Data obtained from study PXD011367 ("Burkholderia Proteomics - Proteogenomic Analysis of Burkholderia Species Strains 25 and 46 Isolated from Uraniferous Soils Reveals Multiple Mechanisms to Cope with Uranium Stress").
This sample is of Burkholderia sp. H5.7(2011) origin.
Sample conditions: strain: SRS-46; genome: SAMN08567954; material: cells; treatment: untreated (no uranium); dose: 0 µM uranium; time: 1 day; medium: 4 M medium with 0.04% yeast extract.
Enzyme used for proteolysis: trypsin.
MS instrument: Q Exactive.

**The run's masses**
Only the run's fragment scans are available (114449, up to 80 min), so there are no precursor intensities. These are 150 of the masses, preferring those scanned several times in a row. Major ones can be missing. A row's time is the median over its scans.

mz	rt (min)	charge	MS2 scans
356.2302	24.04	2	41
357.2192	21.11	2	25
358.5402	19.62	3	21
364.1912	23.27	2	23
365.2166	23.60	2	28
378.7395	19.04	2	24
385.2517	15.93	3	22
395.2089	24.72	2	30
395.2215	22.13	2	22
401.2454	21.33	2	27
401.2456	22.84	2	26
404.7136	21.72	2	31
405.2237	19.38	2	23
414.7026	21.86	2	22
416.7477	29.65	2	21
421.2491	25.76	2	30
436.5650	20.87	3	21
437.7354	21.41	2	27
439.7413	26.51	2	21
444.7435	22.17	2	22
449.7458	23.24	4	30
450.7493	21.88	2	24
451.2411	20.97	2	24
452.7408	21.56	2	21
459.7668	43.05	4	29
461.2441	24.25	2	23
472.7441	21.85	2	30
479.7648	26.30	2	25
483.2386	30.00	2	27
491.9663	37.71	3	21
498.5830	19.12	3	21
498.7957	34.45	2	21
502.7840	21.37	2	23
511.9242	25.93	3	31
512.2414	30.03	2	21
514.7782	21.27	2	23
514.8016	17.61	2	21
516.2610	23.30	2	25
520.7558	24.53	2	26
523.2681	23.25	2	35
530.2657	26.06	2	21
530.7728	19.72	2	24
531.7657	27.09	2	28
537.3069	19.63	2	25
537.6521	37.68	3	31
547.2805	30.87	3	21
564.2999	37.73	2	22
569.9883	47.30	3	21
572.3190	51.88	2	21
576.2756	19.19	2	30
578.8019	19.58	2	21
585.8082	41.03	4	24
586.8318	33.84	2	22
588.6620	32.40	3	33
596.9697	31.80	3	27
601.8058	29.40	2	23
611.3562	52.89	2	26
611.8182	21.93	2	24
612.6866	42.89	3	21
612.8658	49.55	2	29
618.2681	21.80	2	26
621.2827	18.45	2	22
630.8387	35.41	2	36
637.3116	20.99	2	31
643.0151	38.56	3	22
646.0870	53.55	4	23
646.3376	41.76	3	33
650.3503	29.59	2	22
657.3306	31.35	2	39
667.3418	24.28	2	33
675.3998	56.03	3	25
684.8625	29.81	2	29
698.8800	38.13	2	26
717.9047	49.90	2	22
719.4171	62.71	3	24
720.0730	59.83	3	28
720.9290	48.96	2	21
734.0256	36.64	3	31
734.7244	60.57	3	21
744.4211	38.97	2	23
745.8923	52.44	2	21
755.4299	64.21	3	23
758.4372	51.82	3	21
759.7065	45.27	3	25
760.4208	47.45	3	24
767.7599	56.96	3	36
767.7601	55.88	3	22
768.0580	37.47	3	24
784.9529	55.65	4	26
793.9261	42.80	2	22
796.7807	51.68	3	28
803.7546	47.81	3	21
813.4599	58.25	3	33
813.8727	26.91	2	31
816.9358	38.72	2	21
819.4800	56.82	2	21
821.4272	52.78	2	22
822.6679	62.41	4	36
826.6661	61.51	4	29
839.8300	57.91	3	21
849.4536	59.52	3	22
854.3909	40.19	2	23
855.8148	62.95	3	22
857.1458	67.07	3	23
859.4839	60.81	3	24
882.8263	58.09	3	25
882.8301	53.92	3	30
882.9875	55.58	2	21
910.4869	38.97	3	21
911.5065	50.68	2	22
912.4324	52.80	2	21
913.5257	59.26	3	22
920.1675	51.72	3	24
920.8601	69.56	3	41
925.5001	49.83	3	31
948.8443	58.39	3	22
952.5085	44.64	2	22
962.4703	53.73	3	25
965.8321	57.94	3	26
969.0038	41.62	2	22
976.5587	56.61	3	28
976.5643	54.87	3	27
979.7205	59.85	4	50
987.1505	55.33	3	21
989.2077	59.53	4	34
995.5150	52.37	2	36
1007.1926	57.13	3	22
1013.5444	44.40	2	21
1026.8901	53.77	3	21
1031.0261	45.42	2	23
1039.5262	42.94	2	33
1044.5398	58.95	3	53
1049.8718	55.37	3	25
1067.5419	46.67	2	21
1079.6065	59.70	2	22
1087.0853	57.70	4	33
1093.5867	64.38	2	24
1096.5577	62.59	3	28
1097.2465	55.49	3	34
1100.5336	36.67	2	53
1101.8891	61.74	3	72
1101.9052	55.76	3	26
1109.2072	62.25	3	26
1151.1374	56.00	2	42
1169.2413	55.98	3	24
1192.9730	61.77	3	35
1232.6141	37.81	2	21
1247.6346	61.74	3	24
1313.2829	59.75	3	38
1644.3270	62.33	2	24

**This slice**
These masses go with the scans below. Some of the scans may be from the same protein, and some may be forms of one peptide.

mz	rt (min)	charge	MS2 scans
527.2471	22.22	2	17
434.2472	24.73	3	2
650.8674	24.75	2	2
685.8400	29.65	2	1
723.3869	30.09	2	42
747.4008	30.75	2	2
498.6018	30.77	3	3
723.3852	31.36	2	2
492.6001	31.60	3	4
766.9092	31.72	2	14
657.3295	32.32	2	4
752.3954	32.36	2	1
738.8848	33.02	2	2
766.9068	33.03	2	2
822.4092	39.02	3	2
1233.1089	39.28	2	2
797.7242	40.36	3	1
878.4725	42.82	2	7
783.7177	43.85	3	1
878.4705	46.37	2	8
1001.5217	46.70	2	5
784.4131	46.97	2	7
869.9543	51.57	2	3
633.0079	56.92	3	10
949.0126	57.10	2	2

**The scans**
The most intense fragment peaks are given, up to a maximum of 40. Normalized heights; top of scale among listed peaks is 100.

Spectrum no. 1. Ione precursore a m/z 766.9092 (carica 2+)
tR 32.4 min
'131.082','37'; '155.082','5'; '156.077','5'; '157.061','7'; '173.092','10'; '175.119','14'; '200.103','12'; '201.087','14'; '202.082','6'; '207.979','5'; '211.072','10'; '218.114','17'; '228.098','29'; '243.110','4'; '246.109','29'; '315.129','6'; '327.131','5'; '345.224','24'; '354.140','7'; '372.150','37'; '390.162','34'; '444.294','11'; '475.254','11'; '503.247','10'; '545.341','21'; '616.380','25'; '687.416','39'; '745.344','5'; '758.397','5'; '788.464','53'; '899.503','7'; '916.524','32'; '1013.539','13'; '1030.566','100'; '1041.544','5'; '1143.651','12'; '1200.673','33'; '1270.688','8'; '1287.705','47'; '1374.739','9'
Candidate: (cam)-TSSGINQTAATVGLR
Match confidence: high, 85%
Protein: Porin (WK57_31120, A0AA40UUW4, Burkholderia ubonensis)
Marked peaks: y10 at 1030.566 | y8 at 788.464 | y13 at 1287.705 | y7 at 687.416 | b4-H2O at 372.150 | a1 at 131.082 | b4 at 390.162 | y12 at 1200.673 | y9 at 916.524 | b2-H2O at 228.098 | b2 at 246.109 | y6 at 616.380 | y3 at 345.224 | y5 at 545.341 | a2 at 218.114 | y1 at 175.119 | y10-NH3 at 1013.539 | y11 at 1143.651 | a5 at 475.254 | y4 at 444.294 | internal TA at 173.092 | b5 at 503.247 | y14 at 1374.739 | y13-NH3 at 1270.688 | y9-NH3 at 899.503 | b3-H2O at 315.129 | internal TA-H2O at 155.082 | b7 at 745.344 | precursor-NH3^2 at 758.397 | internal NQ at 243.110

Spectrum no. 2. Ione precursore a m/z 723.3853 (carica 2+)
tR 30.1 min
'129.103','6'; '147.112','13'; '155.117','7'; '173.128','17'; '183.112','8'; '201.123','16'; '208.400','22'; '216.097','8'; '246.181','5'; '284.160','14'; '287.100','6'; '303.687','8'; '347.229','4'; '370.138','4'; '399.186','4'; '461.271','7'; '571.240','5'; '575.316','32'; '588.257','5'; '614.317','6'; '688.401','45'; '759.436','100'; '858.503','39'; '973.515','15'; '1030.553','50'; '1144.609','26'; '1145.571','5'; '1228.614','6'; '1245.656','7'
Candidate: LSTNGDVALNNTVK
Match confidence: high, 90%
Alternative assignments: LSTNGDVALNNSIK (very low, 5%)
The evidence is split between these peptides.
Protein: Porin (WK57_31120, A0AA40UUW4, Burkholderia ubonensis)
Marked peaks for the leading candidate: y7 at 759.436 | y10 at 1030.553 | y6 at 688.401 | y8 at 858.503 | y5 at 575.316 | y11 at 1144.609 | a2 at 173.128 | b2 at 201.123 | b3-H2O at 284.160 | y1 at 147.112 | b2-H2O at 183.112 | internal TN at 216.097 | y12 at 1245.656 | y4 at 461.271 | y12-NH3 at 1228.614 | internal NGD at 287.100 | y1-H2O at 129.103 | y12-H2O^2 at 614.317 | y2 at 246.181 | b6-NH3 at 571.240 | b6 at 588.257 | y3 at 347.229 | b4-NH3 at 399.186

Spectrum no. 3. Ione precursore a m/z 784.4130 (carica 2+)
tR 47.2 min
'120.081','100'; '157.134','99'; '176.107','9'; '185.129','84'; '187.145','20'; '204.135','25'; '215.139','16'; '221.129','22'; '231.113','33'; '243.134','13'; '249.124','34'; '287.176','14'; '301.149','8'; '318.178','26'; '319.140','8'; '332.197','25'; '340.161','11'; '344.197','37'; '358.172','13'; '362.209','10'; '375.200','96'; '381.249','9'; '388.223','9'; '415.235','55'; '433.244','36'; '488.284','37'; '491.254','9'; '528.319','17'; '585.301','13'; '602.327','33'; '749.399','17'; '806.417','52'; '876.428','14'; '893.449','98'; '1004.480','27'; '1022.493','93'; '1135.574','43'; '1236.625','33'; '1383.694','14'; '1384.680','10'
Candidate: AIFTLESGFNIGNGK
Match confidence: very high, 99%
Protein: Porin (WK57_31120, A0AA40UUW4, Burkholderia ubonensis)
Marked peaks: imm(F) at 120.081 | a2 at 157.134 | y9 at 893.449 | y4 at 375.200 | y10 at 1022.493 | b2 at 185.129 | b4-H2O at 415.235 | y8 at 806.417 | y11 at 1135.574 | internal IFT-H2O at 344.197 | y5 at 488.284 | b4 at 433.244 | internal FT at 249.124 | y12 at 1236.625 | internal FT-H2O at 231.113 | y6 at 602.327 | y10-H2O at 1004.480 | y3 at 318.178 | b3 at 332.197 | y2 at 204.135 | internal FT-CO at 221.129 | internal TL-CO at 187.145 | y7 at 749.399 | b5-H2O at 528.319 | internal TL at 215.139 | y13 at 1383.694 | y9-NH3 at 876.428 | internal LE at 243.134 | y6-NH3 at 585.301 | y4-NH3 at 358.172 | internal IFT at 362.209 | internal FTLE at 491.254 | y3-NH3 at 301.149 | internal GFN at 319.140

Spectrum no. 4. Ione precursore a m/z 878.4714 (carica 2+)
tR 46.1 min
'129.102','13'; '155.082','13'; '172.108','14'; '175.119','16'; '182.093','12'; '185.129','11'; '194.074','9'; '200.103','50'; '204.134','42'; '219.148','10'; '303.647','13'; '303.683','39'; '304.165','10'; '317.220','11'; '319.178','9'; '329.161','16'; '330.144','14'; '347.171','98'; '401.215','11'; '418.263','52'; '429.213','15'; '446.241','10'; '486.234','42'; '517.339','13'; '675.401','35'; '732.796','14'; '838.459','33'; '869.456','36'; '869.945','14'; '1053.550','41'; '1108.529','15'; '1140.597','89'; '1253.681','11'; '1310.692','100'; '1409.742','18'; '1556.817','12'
Candidate: QAFVGLSSQYGTVTLGK
Match confidence: very high, 99%
Protein: Porin (WK57_31120, A0AA40UUW4, Burkholderia ubonensis)
Marked peaks: y13 at 1310.692 | b3 at 347.171 | y11 at 1140.597 | y4 at 418.263 | b2 at 200.103 | b5-NH3 at 486.234 | y2 at 204.134 | y10 at 1053.550 | precursor-H2O^2 at 869.456 | y7 at 675.401 | y8 at 838.459 | y14 at 1409.742 | b3-H2O at 329.161 | b4-NH3 at 429.213 | a2 at 172.108 | precursor-NH3^2 at 869.945 | b3-NH3 at 330.144 | y5 at 517.339 | y1-H2O at 129.102 | y15 at 1556.817 | b2-H2O at 182.093 | y12 at 1253.681 | y3 at 317.220 | b4 at 446.241 | internal FVG at 304.165 | a3 at 319.178

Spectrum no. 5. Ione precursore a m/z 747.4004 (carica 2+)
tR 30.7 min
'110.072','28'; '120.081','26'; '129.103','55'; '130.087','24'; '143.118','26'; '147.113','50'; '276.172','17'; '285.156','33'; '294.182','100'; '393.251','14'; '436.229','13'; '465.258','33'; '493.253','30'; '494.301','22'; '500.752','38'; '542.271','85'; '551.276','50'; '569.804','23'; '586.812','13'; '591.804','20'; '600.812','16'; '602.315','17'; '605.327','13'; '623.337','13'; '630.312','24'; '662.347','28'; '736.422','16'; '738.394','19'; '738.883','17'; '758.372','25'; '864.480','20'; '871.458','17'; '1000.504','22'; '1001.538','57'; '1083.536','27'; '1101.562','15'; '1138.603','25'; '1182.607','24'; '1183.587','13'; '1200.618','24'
Candidate: GINAHHQLETVFK
Match confidence: very high, 99%
Protein: Imidazoleglycerol-phosphate dehydratase (hisB, A0AAQ0F755, Burkholderia cepacia)
Marked peaks: y2 at 294.182 | b10-H2O^2 at 542.271 | y8 at 1001.538 | y1-H2O at 129.103 | b10^2 at 551.276 | y1 at 147.113 | b9^2 at 500.752 | a5 at 465.258 | b3 at 285.156 | b5 at 493.253 | y11^2 at 662.347 | imm(H) at 110.072 | b10-H2O at 1083.536 | imm(F) at 120.081 | a2 at 143.118 | b7 at 758.372 | y9 at 1138.603 | b6 at 630.312 | b11 at 1200.618 | b11-H2O at 1182.607 | y1-NH3 at 130.087 | y9^2 at 569.804 | y4 at 494.301 | b9 at 1000.504 | y7 at 864.480 | b11-H2O^2 at 591.804 | precursor-H2O^2 at 738.394 | a6 at 602.315 | b8 at 871.458 | precursor-NH3^2 at 738.883 | y2-H2O at 276.172 | b11^2 at 600.812 | y6 at 736.422 | b10 at 1101.562 | y3 at 393.251 | y10^2 at 605.327 | b8^2 at 436.229 | y5 at 623.337 | b11-NH3 at 1183.587

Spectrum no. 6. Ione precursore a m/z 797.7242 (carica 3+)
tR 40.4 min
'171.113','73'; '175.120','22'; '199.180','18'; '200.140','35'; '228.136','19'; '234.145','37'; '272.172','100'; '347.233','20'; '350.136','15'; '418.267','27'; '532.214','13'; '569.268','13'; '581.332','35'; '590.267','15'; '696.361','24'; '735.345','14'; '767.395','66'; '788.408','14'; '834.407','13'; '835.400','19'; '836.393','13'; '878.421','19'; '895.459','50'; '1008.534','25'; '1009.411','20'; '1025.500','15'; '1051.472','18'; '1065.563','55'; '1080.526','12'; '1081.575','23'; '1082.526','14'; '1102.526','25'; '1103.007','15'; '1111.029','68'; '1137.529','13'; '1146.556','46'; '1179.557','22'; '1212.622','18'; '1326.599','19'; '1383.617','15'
Candidate: unknown

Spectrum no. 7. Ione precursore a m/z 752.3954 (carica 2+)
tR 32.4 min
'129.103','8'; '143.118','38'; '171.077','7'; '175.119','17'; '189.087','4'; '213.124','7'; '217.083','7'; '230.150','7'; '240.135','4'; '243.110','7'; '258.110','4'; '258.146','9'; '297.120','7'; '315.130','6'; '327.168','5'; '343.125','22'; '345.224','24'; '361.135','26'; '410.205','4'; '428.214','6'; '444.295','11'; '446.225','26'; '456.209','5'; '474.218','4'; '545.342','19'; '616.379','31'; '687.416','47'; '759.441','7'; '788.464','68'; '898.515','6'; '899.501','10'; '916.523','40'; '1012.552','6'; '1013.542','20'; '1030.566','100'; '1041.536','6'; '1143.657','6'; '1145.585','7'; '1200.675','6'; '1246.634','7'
Against scan 1, this peptide measures about 29.03 Da lighter. The peaks in common include that scan's y5, y6, y7, y8, y9, y10, y11 and y12. Moved by the same mass: that scan's b4 to 361.135, b5 to 474.218.
Candidate: TSS(fo)GINQTAATVGLR
Match confidence: low, 55%
Alternative assignments: (fo)-TSSGINQTAATVGLR (very low, 15%); TS(fo)SGINQTAATVGLR (very low, 10%); T(fo)SSGINQTAATVGLR (very low, 5%)
The peaks do not settle the modification site.
Protein: Porin (WK57_31120, A0AA40UUW4, Burkholderia ubonensis)
Marked peaks for the leading candidate: y10 at 1030.566 | y8 at 788.464 | y7 at 687.416 | y9 at 916.523 | y6 at 616.379 | a5 at 446.225 | b4 at 361.135 | y3 at 345.224 | b4-H2O at 343.125 | y10-NH3 at 1013.542 | y5 at 545.342 | y1 at 175.119 | y4 at 444.295 | y9-NH3 at 899.501 | internal TVG at 258.146 | b2-H2O at 171.077 | internal NQ at 243.110 | y12 at 1200.675 | y11 at 1143.657 | y9-H2O at 898.515 | y10-H2O at 1012.552 | b5-H2O at 456.209 | b5 at 474.218 | b2 at 189.087 | internal TVG-H2O at 240.135

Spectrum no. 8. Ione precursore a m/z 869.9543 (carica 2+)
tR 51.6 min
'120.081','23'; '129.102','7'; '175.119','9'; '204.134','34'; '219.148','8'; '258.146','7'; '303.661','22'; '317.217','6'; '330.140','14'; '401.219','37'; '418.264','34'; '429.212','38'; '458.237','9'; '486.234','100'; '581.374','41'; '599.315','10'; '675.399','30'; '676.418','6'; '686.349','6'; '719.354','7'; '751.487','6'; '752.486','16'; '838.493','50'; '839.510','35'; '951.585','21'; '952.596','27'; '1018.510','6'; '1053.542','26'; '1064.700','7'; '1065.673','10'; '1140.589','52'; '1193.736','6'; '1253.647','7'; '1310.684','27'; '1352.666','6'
Against scan 4, this peptide measures about 17.03 Da lighter. Recurring here: scan 4's y2, y3, y4, y7, y10, y11 and y13. Shifted by that mass: scan 4's b3 to 330.140, b4 to 429.212.
Candidate: (pyro)-QAFVGLSSQYGTVTLGK
Match confidence: very high, 99%
Protein: Porin (WK57_31120, A0AA40UUW4, Burkholderia ubonensis)
Marked peaks: b5 at 486.234 | y11 at 1140.589 | b4 at 429.212 | a4 at 401.219 | y2 at 204.134 | y4 at 418.264 | y7 at 675.399 | y13 at 1310.684 | y10 at 1053.542 | imm(F) at 120.081 | b3 at 330.140 | b6 at 599.315 | a5 at 458.237 | y1-H2O at 129.102 | internal GLS at 258.146 | b7 at 686.349 | y3 at 317.217

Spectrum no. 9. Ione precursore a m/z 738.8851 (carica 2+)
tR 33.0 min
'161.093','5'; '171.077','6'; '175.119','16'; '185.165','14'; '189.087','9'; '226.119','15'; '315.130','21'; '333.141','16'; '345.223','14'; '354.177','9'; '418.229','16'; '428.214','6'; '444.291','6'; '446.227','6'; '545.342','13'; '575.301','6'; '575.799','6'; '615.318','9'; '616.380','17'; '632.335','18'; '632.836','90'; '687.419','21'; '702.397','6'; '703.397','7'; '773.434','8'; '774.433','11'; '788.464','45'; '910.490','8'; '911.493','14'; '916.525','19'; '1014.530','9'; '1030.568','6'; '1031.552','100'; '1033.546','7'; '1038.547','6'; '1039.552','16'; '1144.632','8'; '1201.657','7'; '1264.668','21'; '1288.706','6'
Compared with scan 1, this peptide measures about 56.05 Da lighter. The peaks in common include scan 1's y1, y3, y4, y5, y6, y7, y8 and y9. Shifted by that mass: scan 1's y12 to 1144.632 (y11 here).
Candidate: TSSGIN(deam)QTAATVGLR
Match confidence: very high, 98%
Protein: Porin (WK57_31120, A0AA40UUW4, Burkholderia ubonensis)
Marked peaks: y10 at 1031.552 | y8 at 788.464 | y7 at 687.419 | b4-H2O at 315.130 | y9 at 916.525 | y6 at 616.380 | y1 at 175.119 | a5 at 418.229 | b4 at 333.141 | y3 at 345.223 | y5 at 545.342 | y10-NH3 at 1014.530 | b2 at 189.087 | y11 at 1144.632 | y12 at 1201.657 | b5-H2O at 428.214 | b5 at 446.227 | b2-H2O at 171.077 | y4 at 444.291 | a2 at 161.093

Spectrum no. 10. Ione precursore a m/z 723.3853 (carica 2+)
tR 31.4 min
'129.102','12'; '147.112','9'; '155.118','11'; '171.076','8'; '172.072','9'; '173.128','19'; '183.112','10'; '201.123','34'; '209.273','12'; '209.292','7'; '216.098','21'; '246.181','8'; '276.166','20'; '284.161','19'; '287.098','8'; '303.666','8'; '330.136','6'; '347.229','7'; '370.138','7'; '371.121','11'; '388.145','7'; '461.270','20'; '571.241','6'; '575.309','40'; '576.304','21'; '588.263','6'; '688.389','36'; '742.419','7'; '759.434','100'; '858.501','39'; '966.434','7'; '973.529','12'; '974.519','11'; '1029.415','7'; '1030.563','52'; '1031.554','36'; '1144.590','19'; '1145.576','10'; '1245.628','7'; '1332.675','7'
The same precursor as scan 2. Shared peaks include that scan's y3, y4, y5, y6, y7, y8, y10 and y11.
Candidate: LSTNGDVALNNTVK
Match confidence: high, 95%
Protein: Porin (WK57_31120, A0AA40UUW4, Burkholderia ubonensis)
Marked peaks: y7 at 759.434 | y10 at 1030.563 | y5 at 575.309 | y8 at 858.501 | y6 at 688.389 | b2 at 201.123 | internal TN at 216.098 | y4 at 461.270 | b3-H2O at 284.161 | a2 at 173.128 | y11 at 1144.590 | y9 at 973.529 | y1-H2O at 129.102 | b2-H2O at 183.112 | y1 at 147.112 | internal NG at 172.072 | internal NGD at 287.098 | y2 at 246.181 | internal TNGD at 388.145 | y13 at 1332.675 | y12 at 1245.628 | y3 at 347.229 | b6 at 588.263 | b6-NH3 at 571.241

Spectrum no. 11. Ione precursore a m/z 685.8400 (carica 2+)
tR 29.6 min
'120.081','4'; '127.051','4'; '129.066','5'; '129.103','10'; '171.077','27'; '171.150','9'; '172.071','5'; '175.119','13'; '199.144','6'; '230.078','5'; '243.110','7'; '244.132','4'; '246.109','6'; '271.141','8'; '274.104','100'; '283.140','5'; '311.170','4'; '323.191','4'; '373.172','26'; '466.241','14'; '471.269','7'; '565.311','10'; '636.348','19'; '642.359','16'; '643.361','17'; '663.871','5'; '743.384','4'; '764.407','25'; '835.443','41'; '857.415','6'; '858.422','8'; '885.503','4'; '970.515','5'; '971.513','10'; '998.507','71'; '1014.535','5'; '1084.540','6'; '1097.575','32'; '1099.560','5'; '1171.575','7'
Candidate: TD(cam)VYAQAVYQR
Match confidence: low, 50%
Alternative assignments: (cam)-TDVYAQAVYQR (very low, 25%)
The peaks do not settle the modification site.
Protein: Porin (WK57_31120, A0AA40UUW4, Burkholderia ubonensis), if the peptide is right
Marked peaks for the leading candidate: b2 at 274.104 | y8 at 998.507 | y7 at 835.443 | y9 at 1097.575 | b3 at 373.172 | y6 at 764.407 | y5 at 636.348 | y3 at 466.241 | y1 at 175.119 | y4 at 565.311 | internal AQA at 271.141 | a2 at 246.109

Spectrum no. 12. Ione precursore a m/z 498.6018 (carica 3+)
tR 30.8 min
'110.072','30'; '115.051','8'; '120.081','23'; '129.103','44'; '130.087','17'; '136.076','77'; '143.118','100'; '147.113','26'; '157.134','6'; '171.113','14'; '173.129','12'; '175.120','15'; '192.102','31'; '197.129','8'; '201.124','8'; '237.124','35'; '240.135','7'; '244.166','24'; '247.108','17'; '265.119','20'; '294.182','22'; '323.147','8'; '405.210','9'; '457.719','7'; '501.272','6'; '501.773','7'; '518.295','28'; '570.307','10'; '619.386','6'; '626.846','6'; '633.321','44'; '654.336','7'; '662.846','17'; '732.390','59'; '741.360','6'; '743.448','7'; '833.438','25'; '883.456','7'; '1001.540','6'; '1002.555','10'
The same neutral mass as scan 5, at another charge and at about the same time. Shared peaks include scan 5's y1, y2 and y8.
Candidate: GINAHHQLETVFK
Match confidence: high, 90%
Protein: Imidazoleglycerol-phosphate dehydratase (hisB, A0AAQ0F755, Burkholderia cepacia)
Marked peaks: a2 at 143.118 | y1-H2O at 129.103 | imm(H) at 110.072 | y1 at 147.113 | imm(F) at 120.081 | y2 at 294.182 | y1-NH3 at 130.087 | b2 at 171.113 | y3^2 at 197.129 | internal NAH at 323.147 | y8^2+i at 501.773 | y8 at 1001.540 | y8^2 at 501.272
Likely also present: YTVDLTER (2+), giving y1 at 175.120 | b2 at 265.119 | y3 at 405.210 | y4 at 518.295 | y5 at 633.321 | y6 at 732.390 | y7 at 833.438

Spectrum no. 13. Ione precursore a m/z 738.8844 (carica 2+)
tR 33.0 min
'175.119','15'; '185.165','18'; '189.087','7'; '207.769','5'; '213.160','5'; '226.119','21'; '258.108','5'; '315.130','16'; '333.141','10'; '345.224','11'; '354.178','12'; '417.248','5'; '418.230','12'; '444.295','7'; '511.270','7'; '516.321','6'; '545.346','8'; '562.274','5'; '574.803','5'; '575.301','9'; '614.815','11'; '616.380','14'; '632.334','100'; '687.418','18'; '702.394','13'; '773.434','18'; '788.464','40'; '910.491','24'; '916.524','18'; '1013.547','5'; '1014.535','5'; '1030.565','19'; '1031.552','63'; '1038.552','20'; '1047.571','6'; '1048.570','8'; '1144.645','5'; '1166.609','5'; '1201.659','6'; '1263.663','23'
Same precursor as scan 9 and at about the same time. Recurring here: scan 9's y5, y6, y7, y8, y9, y10, y11 and y12.
Candidate: TSSGIN(deam)QTAATVGLR
Match confidence: very high, 98%
Protein: Porin (WK57_31120, A0AA40UUW4, Burkholderia ubonensis)
Marked peaks: y10 at 1031.552 | y8 at 788.464 | y9 at 916.524 | y7 at 687.418 | b4-H2O at 315.130 | y1 at 175.119 | y6 at 616.380 | y3 at 345.224 | b4 at 333.141 | y5 at 545.346 | b2 at 189.087 | y4 at 444.295 | y12 at 1201.659 | y10-H2O at 1013.547 | y10-NH3 at 1014.535 | y11 at 1144.645 | b3-H2O at 258.108

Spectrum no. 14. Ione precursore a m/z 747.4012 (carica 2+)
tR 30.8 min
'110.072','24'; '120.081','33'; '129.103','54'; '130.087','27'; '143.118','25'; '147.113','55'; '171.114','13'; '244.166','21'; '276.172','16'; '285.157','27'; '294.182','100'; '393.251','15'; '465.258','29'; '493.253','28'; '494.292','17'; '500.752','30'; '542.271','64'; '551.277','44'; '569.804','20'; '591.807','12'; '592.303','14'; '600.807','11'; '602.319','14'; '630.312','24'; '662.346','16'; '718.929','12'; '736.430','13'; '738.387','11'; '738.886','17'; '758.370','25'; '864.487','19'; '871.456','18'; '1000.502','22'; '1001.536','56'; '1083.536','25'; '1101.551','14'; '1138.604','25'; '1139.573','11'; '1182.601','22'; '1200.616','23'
Same precursor as scan 5 and at about the same time. Recurring here: scan 5's y2, y3, y6, y7, y8, y9, y9^2 and y11^2.
Candidate: GINAHHQLETVFK
Match confidence: very high, 99%
Protein: Imidazoleglycerol-phosphate dehydratase (hisB, A0AAQ0F755, Burkholderia cepacia)
Marked peaks: y2 at 294.182 | b10-H2O^2 at 542.271 | y8 at 1001.536 | y1 at 147.113 | y1-H2O at 129.103 | b10^2 at 551.277 | imm(F) at 120.081 | b9^2 at 500.752 | a5 at 465.258 | b5 at 493.253 | b3 at 285.157 | y1-NH3 at 130.087 | b10-H2O at 1083.536 | a2 at 143.118 | b7 at 758.370 | y9 at 1138.604 | imm(H) at 110.072 | b6 at 630.312 | b11 at 1200.616 | b11-H2O at 1182.601 | b9 at 1000.502 | y9^2 at 569.804 | y7 at 864.487 | b8 at 871.456 | precursor-NH3^2 at 738.886 | y2-H2O at 276.172 | y11^2 at 662.346 | y3 at 393.251 | b10 at 1101.551 | b11-NH3^2 at 592.303 | a6 at 602.319 | b2 at 171.114 | y6 at 736.430 | b11-H2O^2 at 591.807 | b11^2 at 600.807 | precursor-H2O^2 at 738.387

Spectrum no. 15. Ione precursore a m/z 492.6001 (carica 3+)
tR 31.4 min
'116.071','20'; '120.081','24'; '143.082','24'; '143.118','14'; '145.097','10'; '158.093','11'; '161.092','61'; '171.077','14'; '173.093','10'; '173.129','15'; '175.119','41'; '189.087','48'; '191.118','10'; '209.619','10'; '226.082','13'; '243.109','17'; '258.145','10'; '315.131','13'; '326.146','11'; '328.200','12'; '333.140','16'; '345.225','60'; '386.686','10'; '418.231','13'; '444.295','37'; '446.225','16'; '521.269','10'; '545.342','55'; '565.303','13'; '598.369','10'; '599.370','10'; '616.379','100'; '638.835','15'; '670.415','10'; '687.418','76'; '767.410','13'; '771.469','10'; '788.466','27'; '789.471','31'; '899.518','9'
Against scan 1, this peptide measures about 57.03 Da lighter. Shared peaks include scan 1's y1, y3, y4, y5, y6, y7 and y8. Moved by the same mass: scan 1's b2 to 189.087, b4 to 333.140, b5 to 446.225.
Candidate: TSSGINQTAATVGLR
Match confidence: very high, 99%
Protein: Porin (WK57_31120, A0AA40UUW4, Burkholderia ubonensis)
Marked peaks: y6 at 616.379 | y7 at 687.418 | a2 at 161.092 | y3 at 345.225 | y5 at 545.342 | b2 at 189.087 | y1 at 175.119 | y4 at 444.295 | y8 at 788.466 | internal AA at 143.082 | internal NQ at 243.109 | b5 at 446.225 | b4 at 333.140 | b2-H2O at 171.077 | a5 at 418.231 | b4-H2O at 315.131 | y3-NH3 at 328.200 | y1-NH3 at 158.093 | y6-H2O at 598.369 | internal SGI at 258.145 | internal TA at 173.093 | internal TA-CO at 145.097

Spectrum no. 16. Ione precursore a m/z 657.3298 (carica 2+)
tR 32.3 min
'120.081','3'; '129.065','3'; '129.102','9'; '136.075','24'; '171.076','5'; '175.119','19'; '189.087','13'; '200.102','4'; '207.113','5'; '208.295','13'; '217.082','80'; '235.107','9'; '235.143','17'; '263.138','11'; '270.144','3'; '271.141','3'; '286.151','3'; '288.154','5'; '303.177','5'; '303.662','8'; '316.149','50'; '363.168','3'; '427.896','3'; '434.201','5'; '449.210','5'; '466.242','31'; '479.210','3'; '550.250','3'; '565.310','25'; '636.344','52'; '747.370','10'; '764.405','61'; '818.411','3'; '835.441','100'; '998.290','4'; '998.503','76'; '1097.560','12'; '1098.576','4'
Candidate: TDVYAQAVYQR
Match confidence: very high, 99%
Protein: Porin (WK57_31120, A0AA40UUW4, Burkholderia ubonensis)
Marked peaks: y7 at 835.441 | b2 at 217.082 | y8 at 998.503 | y6 at 764.405 | y5 at 636.344 | b3 at 316.149 | y3 at 466.242 | y4 at 565.310 | imm(Y) at 136.075 | y1 at 175.119 | internal VY-CO at 235.143 | a2 at 189.087 | internal VY at 263.138 | y6-NH3 at 747.370 | internal YA at 235.107 | y3-NH3 at 449.210 | y2 at 303.177 | internal YA-CO at 207.113 | internal YAQA at 434.201 | a3 at 288.154 | internal AQ at 200.102 | internal YAQ at 363.168 | b5 at 550.250 | internal AQA at 271.141 | y7-NH3 at 818.411 | b4 at 479.210 | y2-NH3 at 286.151

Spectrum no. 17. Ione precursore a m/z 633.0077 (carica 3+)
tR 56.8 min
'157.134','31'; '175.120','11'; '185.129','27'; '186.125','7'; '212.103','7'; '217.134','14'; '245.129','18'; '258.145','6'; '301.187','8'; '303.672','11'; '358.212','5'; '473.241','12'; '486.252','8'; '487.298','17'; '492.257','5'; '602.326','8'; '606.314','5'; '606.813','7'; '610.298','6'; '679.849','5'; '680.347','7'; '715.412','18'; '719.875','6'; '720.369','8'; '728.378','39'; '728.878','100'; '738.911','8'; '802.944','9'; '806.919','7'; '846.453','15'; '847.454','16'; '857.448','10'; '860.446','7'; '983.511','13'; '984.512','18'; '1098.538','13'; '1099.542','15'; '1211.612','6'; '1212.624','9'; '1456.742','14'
Candidate: LATGVPFLDHMLDQIAR
Match confidence: very high, 99%
Protein: Imidazoleglycerol-phosphate dehydratase (hisB, A0AAQ0F755, Burkholderia cepacia)
Marked peaks: y12^2 at 728.378 | a2 at 157.134 | b2 at 185.129 | y6 at 715.412 | internal PF at 245.129 | y4 at 487.298 | y7+i at 847.454 | y7 at 846.453 | y9+i at 1099.542 | internal PF-CO at 217.134 | y9 at 1098.538 | y8 at 983.511 | internal PFLD at 473.241 | y1 at 175.120 | y5 at 602.326 | y11^2+i at 680.347 | y10^2+i at 606.813 | internal TGV at 258.145 | internal PFLDH at 610.298 | y10 at 1211.612 | y8^2 at 492.257 | y11^2 at 679.849 | y10^2 at 606.314 | y6^2 at 358.212

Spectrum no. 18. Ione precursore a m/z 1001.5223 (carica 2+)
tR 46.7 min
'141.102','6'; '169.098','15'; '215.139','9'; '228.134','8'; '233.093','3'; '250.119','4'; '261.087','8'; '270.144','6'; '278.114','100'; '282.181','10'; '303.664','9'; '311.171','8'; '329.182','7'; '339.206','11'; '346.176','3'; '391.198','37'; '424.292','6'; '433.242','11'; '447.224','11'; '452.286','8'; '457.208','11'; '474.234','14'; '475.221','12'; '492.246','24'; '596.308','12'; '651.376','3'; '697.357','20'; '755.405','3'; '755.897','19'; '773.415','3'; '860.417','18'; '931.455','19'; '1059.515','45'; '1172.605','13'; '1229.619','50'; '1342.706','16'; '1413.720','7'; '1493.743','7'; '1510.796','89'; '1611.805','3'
Candidate: YNLTPALGLGAAYTYTNAK
Match confidence: very high, 99%
Protein: Porin (WK57_31120, A0AA40UUW4, Burkholderia ubonensis)
Marked peaks: b2 at 278.114 | y15 at 1510.796 | y12 at 1229.619 | y10 at 1059.515 | b3 at 391.198 | b4 at 492.246 | y6 at 697.357 | y8 at 931.455 | y15^2 at 755.897 | y7 at 860.417 | y13 at 1342.706 | internal PA at 169.098 | b4-H2O at 474.234 | y11 at 1172.605 | b4-NH3 at 475.221 | y5 at 596.308 | y4 at 433.242 | internal PALG at 339.206 | internal PAL at 282.181 | internal LT at 215.139 | b2-NH3 at 261.087 | internal NLT-H2O at 311.171 | internal NL at 228.134 | internal PALGL at 452.286 | internal NLT at 329.182 | internal PA-CO at 141.102 | internal TPA at 270.144 | a2 at 250.119 | b7-H2O at 755.405 | b7 at 773.415

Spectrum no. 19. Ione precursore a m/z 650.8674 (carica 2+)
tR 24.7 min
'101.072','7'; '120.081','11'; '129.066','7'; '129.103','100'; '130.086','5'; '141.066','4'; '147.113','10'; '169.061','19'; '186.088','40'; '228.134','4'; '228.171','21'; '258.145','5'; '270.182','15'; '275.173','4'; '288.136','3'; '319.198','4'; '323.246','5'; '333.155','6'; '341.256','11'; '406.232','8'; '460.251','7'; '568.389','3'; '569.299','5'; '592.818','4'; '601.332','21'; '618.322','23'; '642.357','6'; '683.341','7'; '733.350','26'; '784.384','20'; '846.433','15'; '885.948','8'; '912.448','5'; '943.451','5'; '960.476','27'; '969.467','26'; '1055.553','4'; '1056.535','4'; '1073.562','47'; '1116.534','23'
Candidate: VKLNLDGTGQQK
Match confidence: very high, 99%
Protein: Imidazoleglycerol-phosphate dehydratase (hisB, A0AAQ0F755, Burkholderia cepacia)
Marked peaks: y1-H2O at 129.103 | y10 at 1073.562 | y9 at 960.476 | y7 at 733.350 | y6 at 618.322 | y11^2 at 601.332 | b2 at 228.171 | y8 at 846.433 | b3 at 341.256 | y1 at 147.113 | y4 at 460.251 | imm(Q) at 101.072 | precursor-NH3^2 at 642.357 | b11-NH3^2 at 569.299 | y1-NH3 at 130.086 | y2-NH3 at 258.145 | y9-NH3 at 943.451 | b3-H2O at 323.246 | internal LN at 228.134 | y2 at 275.173 | y10-NH3 at 1056.535 | y11-NH3^2 at 592.818 | y10-H2O at 1055.553 | b5 at 568.389
Likely also present: GQFGQTNYSTAK (2+), giving b2 at 186.088 | y3 at 319.198 | b3 at 333.155 | y4 at 406.232 | y6 at 683.341 | y7 at 784.384 | y8 at 912.448 | y9 at 969.467 | y10 at 1116.534

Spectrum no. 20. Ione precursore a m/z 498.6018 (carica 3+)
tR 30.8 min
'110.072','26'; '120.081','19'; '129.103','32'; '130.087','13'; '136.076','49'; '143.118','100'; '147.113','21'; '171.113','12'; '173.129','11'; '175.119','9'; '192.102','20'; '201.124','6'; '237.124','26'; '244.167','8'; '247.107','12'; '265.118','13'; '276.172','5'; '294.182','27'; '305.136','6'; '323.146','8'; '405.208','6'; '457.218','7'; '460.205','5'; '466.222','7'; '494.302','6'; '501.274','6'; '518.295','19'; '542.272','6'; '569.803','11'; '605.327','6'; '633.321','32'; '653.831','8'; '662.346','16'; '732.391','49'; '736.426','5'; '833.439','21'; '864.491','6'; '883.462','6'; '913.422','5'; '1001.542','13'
The same precursor as scan 12 and at about the same time. The peaks in common include scan 12's b2, y1, y2, y8 and y8^2.
Candidate: GINAHHQLETVFK
Match confidence: very high, 99%
Protein: Imidazoleglycerol-phosphate dehydratase (hisB, A0AAQ0F755, Burkholderia cepacia)
Marked peaks: a2 at 143.118 | y1-H2O at 129.103 | y2 at 294.182 | imm(H) at 110.072 | y1 at 147.113 | imm(F) at 120.081 | y11^2 at 662.346 | y1-NH3 at 130.087 | y8 at 1001.542 | b2 at 171.113 | internal TV-CO at 173.129 | y9^2 at 569.803 | y11-NH3^2 at 653.831 | internal NAH at 323.146 | y7 at 864.491 | y8^2 at 501.274 | b10-H2O^2 at 542.272 | y10^2 at 605.327 | internal TV at 201.124 | y4 at 494.302 | internal NAHH at 460.205 | y6 at 736.426 | y2-H2O at 276.172
Likely also present: YTVDLTER (2+), giving y1 at 175.119 | b2 at 265.118 | y3 at 405.208 | y4 at 518.295 | y5 at 633.321 | y6 at 732.391 | y7 at 833.439

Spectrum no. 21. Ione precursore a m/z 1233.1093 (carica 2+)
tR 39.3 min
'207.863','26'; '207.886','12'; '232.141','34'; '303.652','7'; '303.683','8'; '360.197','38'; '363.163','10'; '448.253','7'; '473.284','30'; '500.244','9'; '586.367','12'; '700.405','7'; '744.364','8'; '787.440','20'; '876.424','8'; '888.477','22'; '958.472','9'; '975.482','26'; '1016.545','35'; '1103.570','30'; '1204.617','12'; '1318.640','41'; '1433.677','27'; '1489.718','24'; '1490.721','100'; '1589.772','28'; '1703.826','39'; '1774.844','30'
Candidate: LGAAYSQANVGS(fo)NTSGATSNLLQGR
Match confidence: high, 85%
Protein: Porin (WK57_31120, A0AA40UUW4, Burkholderia ubonensis)
Marked peaks: y15 at 1490.721 | y13 at 1318.640 | y17 at 1703.826 | y3 at 360.197 | y10 at 1016.545 | y2 at 232.141 | y11 at 1103.570 | y18 at 1774.844 | y4 at 473.284 | y16 at 1589.772 | y14 at 1433.677 | b10 at 975.482 | y8 at 888.477 | y7 at 787.440 | y12 at 1204.617 | y5 at 586.367 | internal GAAY at 363.163 | b10-NH3 at 958.472 | b8-H2O at 744.364 | b9 at 876.424 | y6 at 700.405

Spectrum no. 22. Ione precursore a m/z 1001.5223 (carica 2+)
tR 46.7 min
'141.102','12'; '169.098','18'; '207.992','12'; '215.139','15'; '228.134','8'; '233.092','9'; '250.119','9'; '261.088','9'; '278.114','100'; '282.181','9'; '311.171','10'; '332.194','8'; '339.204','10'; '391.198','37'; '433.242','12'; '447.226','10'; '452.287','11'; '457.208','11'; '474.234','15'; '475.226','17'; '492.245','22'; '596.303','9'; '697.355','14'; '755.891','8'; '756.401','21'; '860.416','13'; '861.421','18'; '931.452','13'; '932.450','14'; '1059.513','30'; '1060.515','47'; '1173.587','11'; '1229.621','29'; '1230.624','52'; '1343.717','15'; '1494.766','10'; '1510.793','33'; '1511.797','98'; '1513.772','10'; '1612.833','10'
The same precursor as scan 18 and at about the same time. Shared peaks include scan 18's y4, y5, y6, y7, y8, y10, y12 and y15.
Candidate: YNLTPALGLGAAYTYTNAK
Match confidence: very high, 99%
Protein: Porin (WK57_31120, A0AA40UUW4, Burkholderia ubonensis)
Marked peaks: b2 at 278.114 | b3 at 391.198 | y15 at 1510.793 | y10 at 1059.513 | y12 at 1229.621 | b4 at 492.245 | b7-NH3 at 756.401 | internal PA at 169.098 | b4-H2O at 474.234 | internal LT at 215.139 | y6 at 697.355 | y8+i at 932.450 | y7 at 860.416 | y8 at 931.452 | internal PA-CO at 141.102 | y4 at 433.242 | internal PALGL at 452.287 | internal PALG at 339.204 | b2-NH3 at 261.088 | y5 at 596.303 | a2 at 250.119 | internal PAL at 282.181 | y3 at 332.194 | internal NL at 228.134

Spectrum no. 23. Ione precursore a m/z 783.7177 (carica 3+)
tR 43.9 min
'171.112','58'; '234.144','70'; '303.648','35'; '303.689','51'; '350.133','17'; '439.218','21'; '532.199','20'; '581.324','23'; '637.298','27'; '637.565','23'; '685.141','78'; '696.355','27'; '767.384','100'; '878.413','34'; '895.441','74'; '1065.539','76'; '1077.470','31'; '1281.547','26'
Candidate: VAGQSQHWN(deam)QFGLQADYALSK
Match confidence: low, 40%
Alternative assignments: VAGQSQHWNQFGLQADYALSK picked at isotope +1 (very low, 20%); VAGQSQHWNQ(deam)FGLQADYALSK (very low, 10%); VAGQ(deam)SQHWNQFGLQADYALSK (very low, 10%)
The 1 Da shift has two readings: isotope or deamidation.
Protein: Porin (WK57_31120, A0AA40UUW4, Burkholderia ubonensis), if the peptide is right
Marked peaks for the leading candidate: y7 at 767.384 | y10 at 1065.539 | y8 at 895.441 | y2 at 234.144 | b2 at 171.112 | y8-NH3 at 878.413 | y6 at 696.355 | y5 at 581.324 | y8-H2O^2 at 439.218 | internal ADY at 350.133

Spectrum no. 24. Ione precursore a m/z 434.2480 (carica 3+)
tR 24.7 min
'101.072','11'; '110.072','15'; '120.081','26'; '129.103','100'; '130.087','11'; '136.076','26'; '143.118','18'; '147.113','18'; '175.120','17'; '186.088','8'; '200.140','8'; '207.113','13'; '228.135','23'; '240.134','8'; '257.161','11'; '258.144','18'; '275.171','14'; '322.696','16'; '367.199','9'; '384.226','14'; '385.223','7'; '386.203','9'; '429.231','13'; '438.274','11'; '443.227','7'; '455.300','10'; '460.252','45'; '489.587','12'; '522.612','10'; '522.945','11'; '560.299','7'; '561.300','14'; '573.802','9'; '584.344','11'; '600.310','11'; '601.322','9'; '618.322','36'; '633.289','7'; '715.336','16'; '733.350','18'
The same neutral mass as scan 19, in a different charge state and at about the same time. Recurring here: that scan's y1, y2, y4, y6 and y7.
Candidate: VKLNLDGTGQQK
Match confidence: very high, 99%
Protein: Imidazoleglycerol-phosphate dehydratase (hisB, A0AAQ0F755, Burkholderia cepacia)
Marked peaks: y1-H2O at 129.103 | y4 at 460.252 | y6 at 618.322 | y7 at 733.350 | y1 at 147.113 | y2-NH3 at 258.144 | y7-H2O at 715.336 | y5 at 561.300 | y2 at 275.171 | y1-NH3 at 130.087 | b4-NH3 at 438.274 | y2-H2O at 257.161 | y6-H2O at 600.310 | imm(Q) at 101.072 | b4 at 455.300 | y3-NH3 at 386.203 | y4-NH3 at 443.227 | y3-H2O at 385.223

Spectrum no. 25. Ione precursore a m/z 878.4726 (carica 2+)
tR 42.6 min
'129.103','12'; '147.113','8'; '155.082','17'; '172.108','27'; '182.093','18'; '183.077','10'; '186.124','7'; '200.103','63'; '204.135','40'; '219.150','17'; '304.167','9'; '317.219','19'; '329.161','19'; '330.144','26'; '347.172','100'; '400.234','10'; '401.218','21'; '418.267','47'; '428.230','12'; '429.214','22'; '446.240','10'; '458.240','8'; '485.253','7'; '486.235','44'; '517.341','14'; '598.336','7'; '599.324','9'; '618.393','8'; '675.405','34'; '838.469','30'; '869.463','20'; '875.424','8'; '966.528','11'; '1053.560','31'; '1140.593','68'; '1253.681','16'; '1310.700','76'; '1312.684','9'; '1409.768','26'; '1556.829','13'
Same precursor as scan 4, but 4 min earlier. Recurring here: scan 4's y7, y8, y10, y11, y12, y13, y14 and y15.
Candidate: QAFVGLSSQYGTVTLGK
Match confidence: very high, 99%
Protein: Porin (WK57_31120, A0AA40UUW4, Burkholderia ubonensis)
Marked peaks: b3 at 347.172 | y13 at 1310.700 | y11 at 1140.593 | b2 at 200.103 | y4 at 418.267 | b5-NH3 at 486.235 | y2 at 204.135 | y7 at 675.405 | y10 at 1053.560 | y8 at 838.469 | a2 at 172.108 | b3-NH3 at 330.144 | y14 at 1409.768 | b4-NH3 at 429.214 | precursor-H2O^2 at 869.463 | b3-H2O at 329.161 | y3 at 317.219 | b2-H2O at 182.093 | y12 at 1253.681 | y5 at 517.341 | y15 at 1556.829 | b4-H2O at 428.230 | y1-H2O at 129.103 | y9 at 966.528 | b4 at 446.240 | b2-NH3 at 183.077 | internal FVG at 304.167 | b6-NH3 at 599.324 | y1 at 147.113 | y2-H2O at 186.124 | b5-H2O at 485.253 | b6-H2O at 598.336

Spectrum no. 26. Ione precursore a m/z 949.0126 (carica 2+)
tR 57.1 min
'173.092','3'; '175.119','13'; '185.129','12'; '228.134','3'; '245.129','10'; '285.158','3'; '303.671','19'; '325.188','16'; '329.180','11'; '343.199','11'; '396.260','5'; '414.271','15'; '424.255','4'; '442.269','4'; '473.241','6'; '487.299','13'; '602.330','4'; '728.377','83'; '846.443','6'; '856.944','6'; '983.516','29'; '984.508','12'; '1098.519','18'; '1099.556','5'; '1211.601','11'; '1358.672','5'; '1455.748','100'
Same neutral mass as scan 17, in a different charge state and at about the same time. The peaks in common include that scan's y1, y4, y5, y7, y8, y9, y10 and y12^2.
Candidate: LATGVPFLDHMLDQIAR
Match confidence: very high, 99%
Protein: Imidazoleglycerol-phosphate dehydratase (hisB, A0AAQ0F755, Burkholderia cepacia)
Marked peaks: y12 at 1455.748 | y12^2 at 728.377 | y8 at 983.516 | y9 at 1098.519 | b4-H2O at 325.188 | a5 at 414.271 | y1 at 175.119 | y4 at 487.299 | b2 at 185.129 | internal ATGV at 329.180 | b4 at 343.199 | y10 at 1211.601 | internal PF at 245.129 | y15^2 at 856.944 | y7 at 846.443 | internal PFLD at 473.241 | y11 at 1358.672 | b5-H2O at 424.255 | b5 at 442.269 | y5 at 602.330 | internal AT at 173.092

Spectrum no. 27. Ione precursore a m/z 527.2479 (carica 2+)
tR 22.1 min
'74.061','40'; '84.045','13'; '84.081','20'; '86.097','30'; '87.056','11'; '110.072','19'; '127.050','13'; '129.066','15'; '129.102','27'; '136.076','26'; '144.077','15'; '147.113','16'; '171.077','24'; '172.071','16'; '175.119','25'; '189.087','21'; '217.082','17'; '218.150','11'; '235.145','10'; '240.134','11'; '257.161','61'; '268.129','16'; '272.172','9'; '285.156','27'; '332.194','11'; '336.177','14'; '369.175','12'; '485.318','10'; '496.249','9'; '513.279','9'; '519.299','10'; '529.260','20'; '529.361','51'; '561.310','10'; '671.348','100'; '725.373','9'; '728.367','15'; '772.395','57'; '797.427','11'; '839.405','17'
Candidate: TDNYEVNAK
Match confidence: very high, 99%
Protein: Porin (WK57_31120, A0AA40UUW4, Burkholderia ubonensis)
Marked peaks: a1 at 74.061 | y1-H2O at 129.102 | imm(Y) at 136.076 | a2 at 189.087 | imm(K-NH3) at 84.081 | b2 at 217.082 | y1 at 147.113 | imm(E-H2O) at 84.045 | y3 at 332.194 | y2 at 218.150 | imm(N) at 87.056

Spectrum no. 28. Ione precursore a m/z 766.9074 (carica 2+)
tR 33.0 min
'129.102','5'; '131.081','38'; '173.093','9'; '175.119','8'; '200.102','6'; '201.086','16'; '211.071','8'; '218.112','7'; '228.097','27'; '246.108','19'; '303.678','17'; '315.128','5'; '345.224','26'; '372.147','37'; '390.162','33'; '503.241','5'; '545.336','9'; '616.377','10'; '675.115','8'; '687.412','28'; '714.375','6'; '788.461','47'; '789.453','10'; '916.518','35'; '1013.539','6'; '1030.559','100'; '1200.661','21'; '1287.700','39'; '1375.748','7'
Same precursor as scan 1. Shared peaks include scan 1's y5, y6, y7, y8, y9, y10, y12 and y13.
Candidate: (cam)-TSSGINQTAATVGLR
Match confidence: moderate, 70%
Protein: Porin (WK57_31120, A0AA40UUW4, Burkholderia ubonensis), if the peptide is right
Marked peaks: y10 at 1030.559 | y8 at 788.461 | y13 at 1287.700 | a1 at 131.081 | b4-H2O at 372.147 | y9 at 916.518 | b4 at 390.162 | y7 at 687.412 | b2-H2O at 228.097 | y3 at 345.224 | y12 at 1200.661 | b2 at 246.108 | y6 at 616.377 | internal TA at 173.093 | y5 at 545.336 | y1 at 175.119 | a2 at 218.112 | y10-NH3 at 1013.539 | b5 at 503.241 | b3-H2O at 315.128

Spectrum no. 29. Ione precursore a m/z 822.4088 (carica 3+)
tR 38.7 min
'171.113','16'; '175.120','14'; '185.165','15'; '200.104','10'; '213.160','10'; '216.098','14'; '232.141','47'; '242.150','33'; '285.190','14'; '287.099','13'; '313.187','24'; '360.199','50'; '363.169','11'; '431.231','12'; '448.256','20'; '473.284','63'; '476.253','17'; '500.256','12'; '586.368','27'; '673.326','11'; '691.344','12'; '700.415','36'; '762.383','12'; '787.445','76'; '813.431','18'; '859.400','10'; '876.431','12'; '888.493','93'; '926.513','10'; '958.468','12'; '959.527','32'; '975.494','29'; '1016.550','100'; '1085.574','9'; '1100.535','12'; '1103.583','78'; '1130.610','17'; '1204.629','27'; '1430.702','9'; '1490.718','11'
The same neutral mass as scan 21, in a different charge state. Shared peaks include scan 21's y5, y6, y7, y8, y10, y11, y12 and y15.
Candidate: LGAAYSQANVGS(fo)NTSGATSNLLQGR
Match confidence: high, 85%
Protein: Porin (WK57_31120, A0AA40UUW4, Burkholderia ubonensis)
Marked peaks: y10 at 1016.550 | y8 at 888.493 | y11 at 1103.583 | y7 at 787.445 | y4 at 473.284 | y3 at 360.199 | y2 at 232.141 | y6 at 700.415 | b3 at 242.150 | y9 at 959.527 | b10 at 975.494 | y12 at 1204.629 | y5 at 586.368 | b4 at 313.187 | a5 at 448.256 | b5 at 476.253 | b2 at 171.113 | internal SQ at 216.098 | a4 at 285.190 | y1 at 175.120 | internal GS(fo)N at 287.099 | b8 at 762.383 | b10-NH3 at 958.468 | b9 at 876.431 | b7 at 691.344 | b7-H2O at 673.326 | internal GAAY at 363.169 | y15 at 1490.718 | b9-NH3 at 859.400 | internal QA at 200.104 | y11-H2O at 1085.574

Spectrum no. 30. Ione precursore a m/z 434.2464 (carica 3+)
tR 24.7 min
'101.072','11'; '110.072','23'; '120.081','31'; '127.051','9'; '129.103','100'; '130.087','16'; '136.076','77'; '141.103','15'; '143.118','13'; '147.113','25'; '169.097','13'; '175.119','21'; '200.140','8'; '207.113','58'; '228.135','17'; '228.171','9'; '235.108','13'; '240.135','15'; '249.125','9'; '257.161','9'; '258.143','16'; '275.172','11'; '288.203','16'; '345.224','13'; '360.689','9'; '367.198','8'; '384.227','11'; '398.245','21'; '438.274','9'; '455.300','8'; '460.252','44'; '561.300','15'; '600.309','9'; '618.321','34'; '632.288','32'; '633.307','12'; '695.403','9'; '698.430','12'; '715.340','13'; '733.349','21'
The same neutral mass as scan 19, in a different charge state and at about the same time. Recurring here: that scan's b2, y1, y2, y4, y6 and y7.
Candidate: VKLNLDGTGQQK
Match confidence: very high, 99%
Protein: Imidazoleglycerol-phosphate dehydratase (hisB, A0AAQ0F755, Burkholderia cepacia)
Marked peaks: y1-H2O at 129.103 | y4 at 460.252 | y6 at 618.321 | y1 at 147.113 | y7 at 733.349 | y1-NH3 at 130.087 | y2-NH3 at 258.143 | y5 at 561.300 | y7-H2O at 715.340 | y2 at 275.172 | imm(Q) at 101.072 | b4-NH3 at 438.274 | b2 at 228.171 | y2-H2O at 257.161 | y6-H2O at 600.309 | b4 at 455.300

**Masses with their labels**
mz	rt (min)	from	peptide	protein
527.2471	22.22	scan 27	TDNYEVNAK	Porin (A0AA40UUW4)
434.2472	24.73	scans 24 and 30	VKLNLDGTGQQK	hisB
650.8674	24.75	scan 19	VKLNLDGTGQQK	hisB
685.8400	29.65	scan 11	TD(cam)VYAQAVYQR (uncertain)	Porin (A0AA40UUW4), if the peptide is right
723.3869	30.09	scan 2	LSTNGDVALNNTVK	Porin (A0AA40UUW4)
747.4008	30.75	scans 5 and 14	GINAHHQLETVFK	hisB
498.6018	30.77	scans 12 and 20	GINAHHQLETVFK	hisB
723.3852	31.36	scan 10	LSTNGDVALNNTVK	Porin (A0AA40UUW4)
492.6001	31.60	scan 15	TSSGINQTAATVGLR	Porin (A0AA40UUW4)
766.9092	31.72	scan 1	(cam)-TSSGINQTAATVGLR	Porin (A0AA40UUW4)
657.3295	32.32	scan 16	TDVYAQAVYQR	Porin (A0AA40UUW4)
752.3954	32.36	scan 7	TSS(fo)GINQTAATVGLR (site uncertain)	Porin (A0AA40UUW4)
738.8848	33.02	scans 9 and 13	TSSGIN(deam)QTAATVGLR	Porin (A0AA40UUW4)
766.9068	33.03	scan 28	(cam)-TSSGINQTAATVGLR (uncertain)	Porin (A0AA40UUW4), if the peptide is right
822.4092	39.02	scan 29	LGAAYSQANVGS(fo)NTSGATSNLLQGR	Porin (A0AA40UUW4)
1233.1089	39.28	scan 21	LGAAYSQANVGS(fo)NTSGATSNLLQGR	Porin (A0AA40UUW4)
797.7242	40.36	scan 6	not assigned	-
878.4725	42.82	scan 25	QAFVGLSSQYGTVTLGK	Porin (A0AA40UUW4)
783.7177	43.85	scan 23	VAGQSQHWN(deam)QFGLQADYALSK (only a guess)	Porin (A0AA40UUW4), if the peptide is right
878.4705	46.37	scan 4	QAFVGLSSQYGTVTLGK	Porin (A0AA40UUW4)
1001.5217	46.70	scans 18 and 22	YNLTPALGLGAAYTYTNAK	Porin (A0AA40UUW4)
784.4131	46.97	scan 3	AIFTLESGFNIGNGK	Porin (A0AA40UUW4)
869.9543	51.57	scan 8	(pyro)-QAFVGLSSQYGTVTLGK	Porin (A0AA40UUW4)
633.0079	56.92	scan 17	LATGVPFLDHMLDQIAR	hisB
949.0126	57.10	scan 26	LATGVPFLDHMLDQIAR	hisB

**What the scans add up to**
- Scans 1, 2, 3, 4, 7, 8, 9, 10, 13, 15, 16, 18, 21, 22, 25, 27 and 29: 8 peptides of Porin (WK57_31120, A0AA40UUW4, Burkholderia ubonensis). These scans cover residues 77-91, 102-118, 150-163, 205-229, 267-294, 317-327 and 347-361 of its 364 residues. Scans 11, 23 and 28 may belong here too.
- Scans 5, 12, 14, 17, 19, 20, 24, 26 and 30: 3 peptides of Imidazoleglycerol-phosphate dehydratase (hisB, A0AAQ0F755, Burkholderia cepacia). These scans cover residues 17-45 and 156-168 of its 195 residues.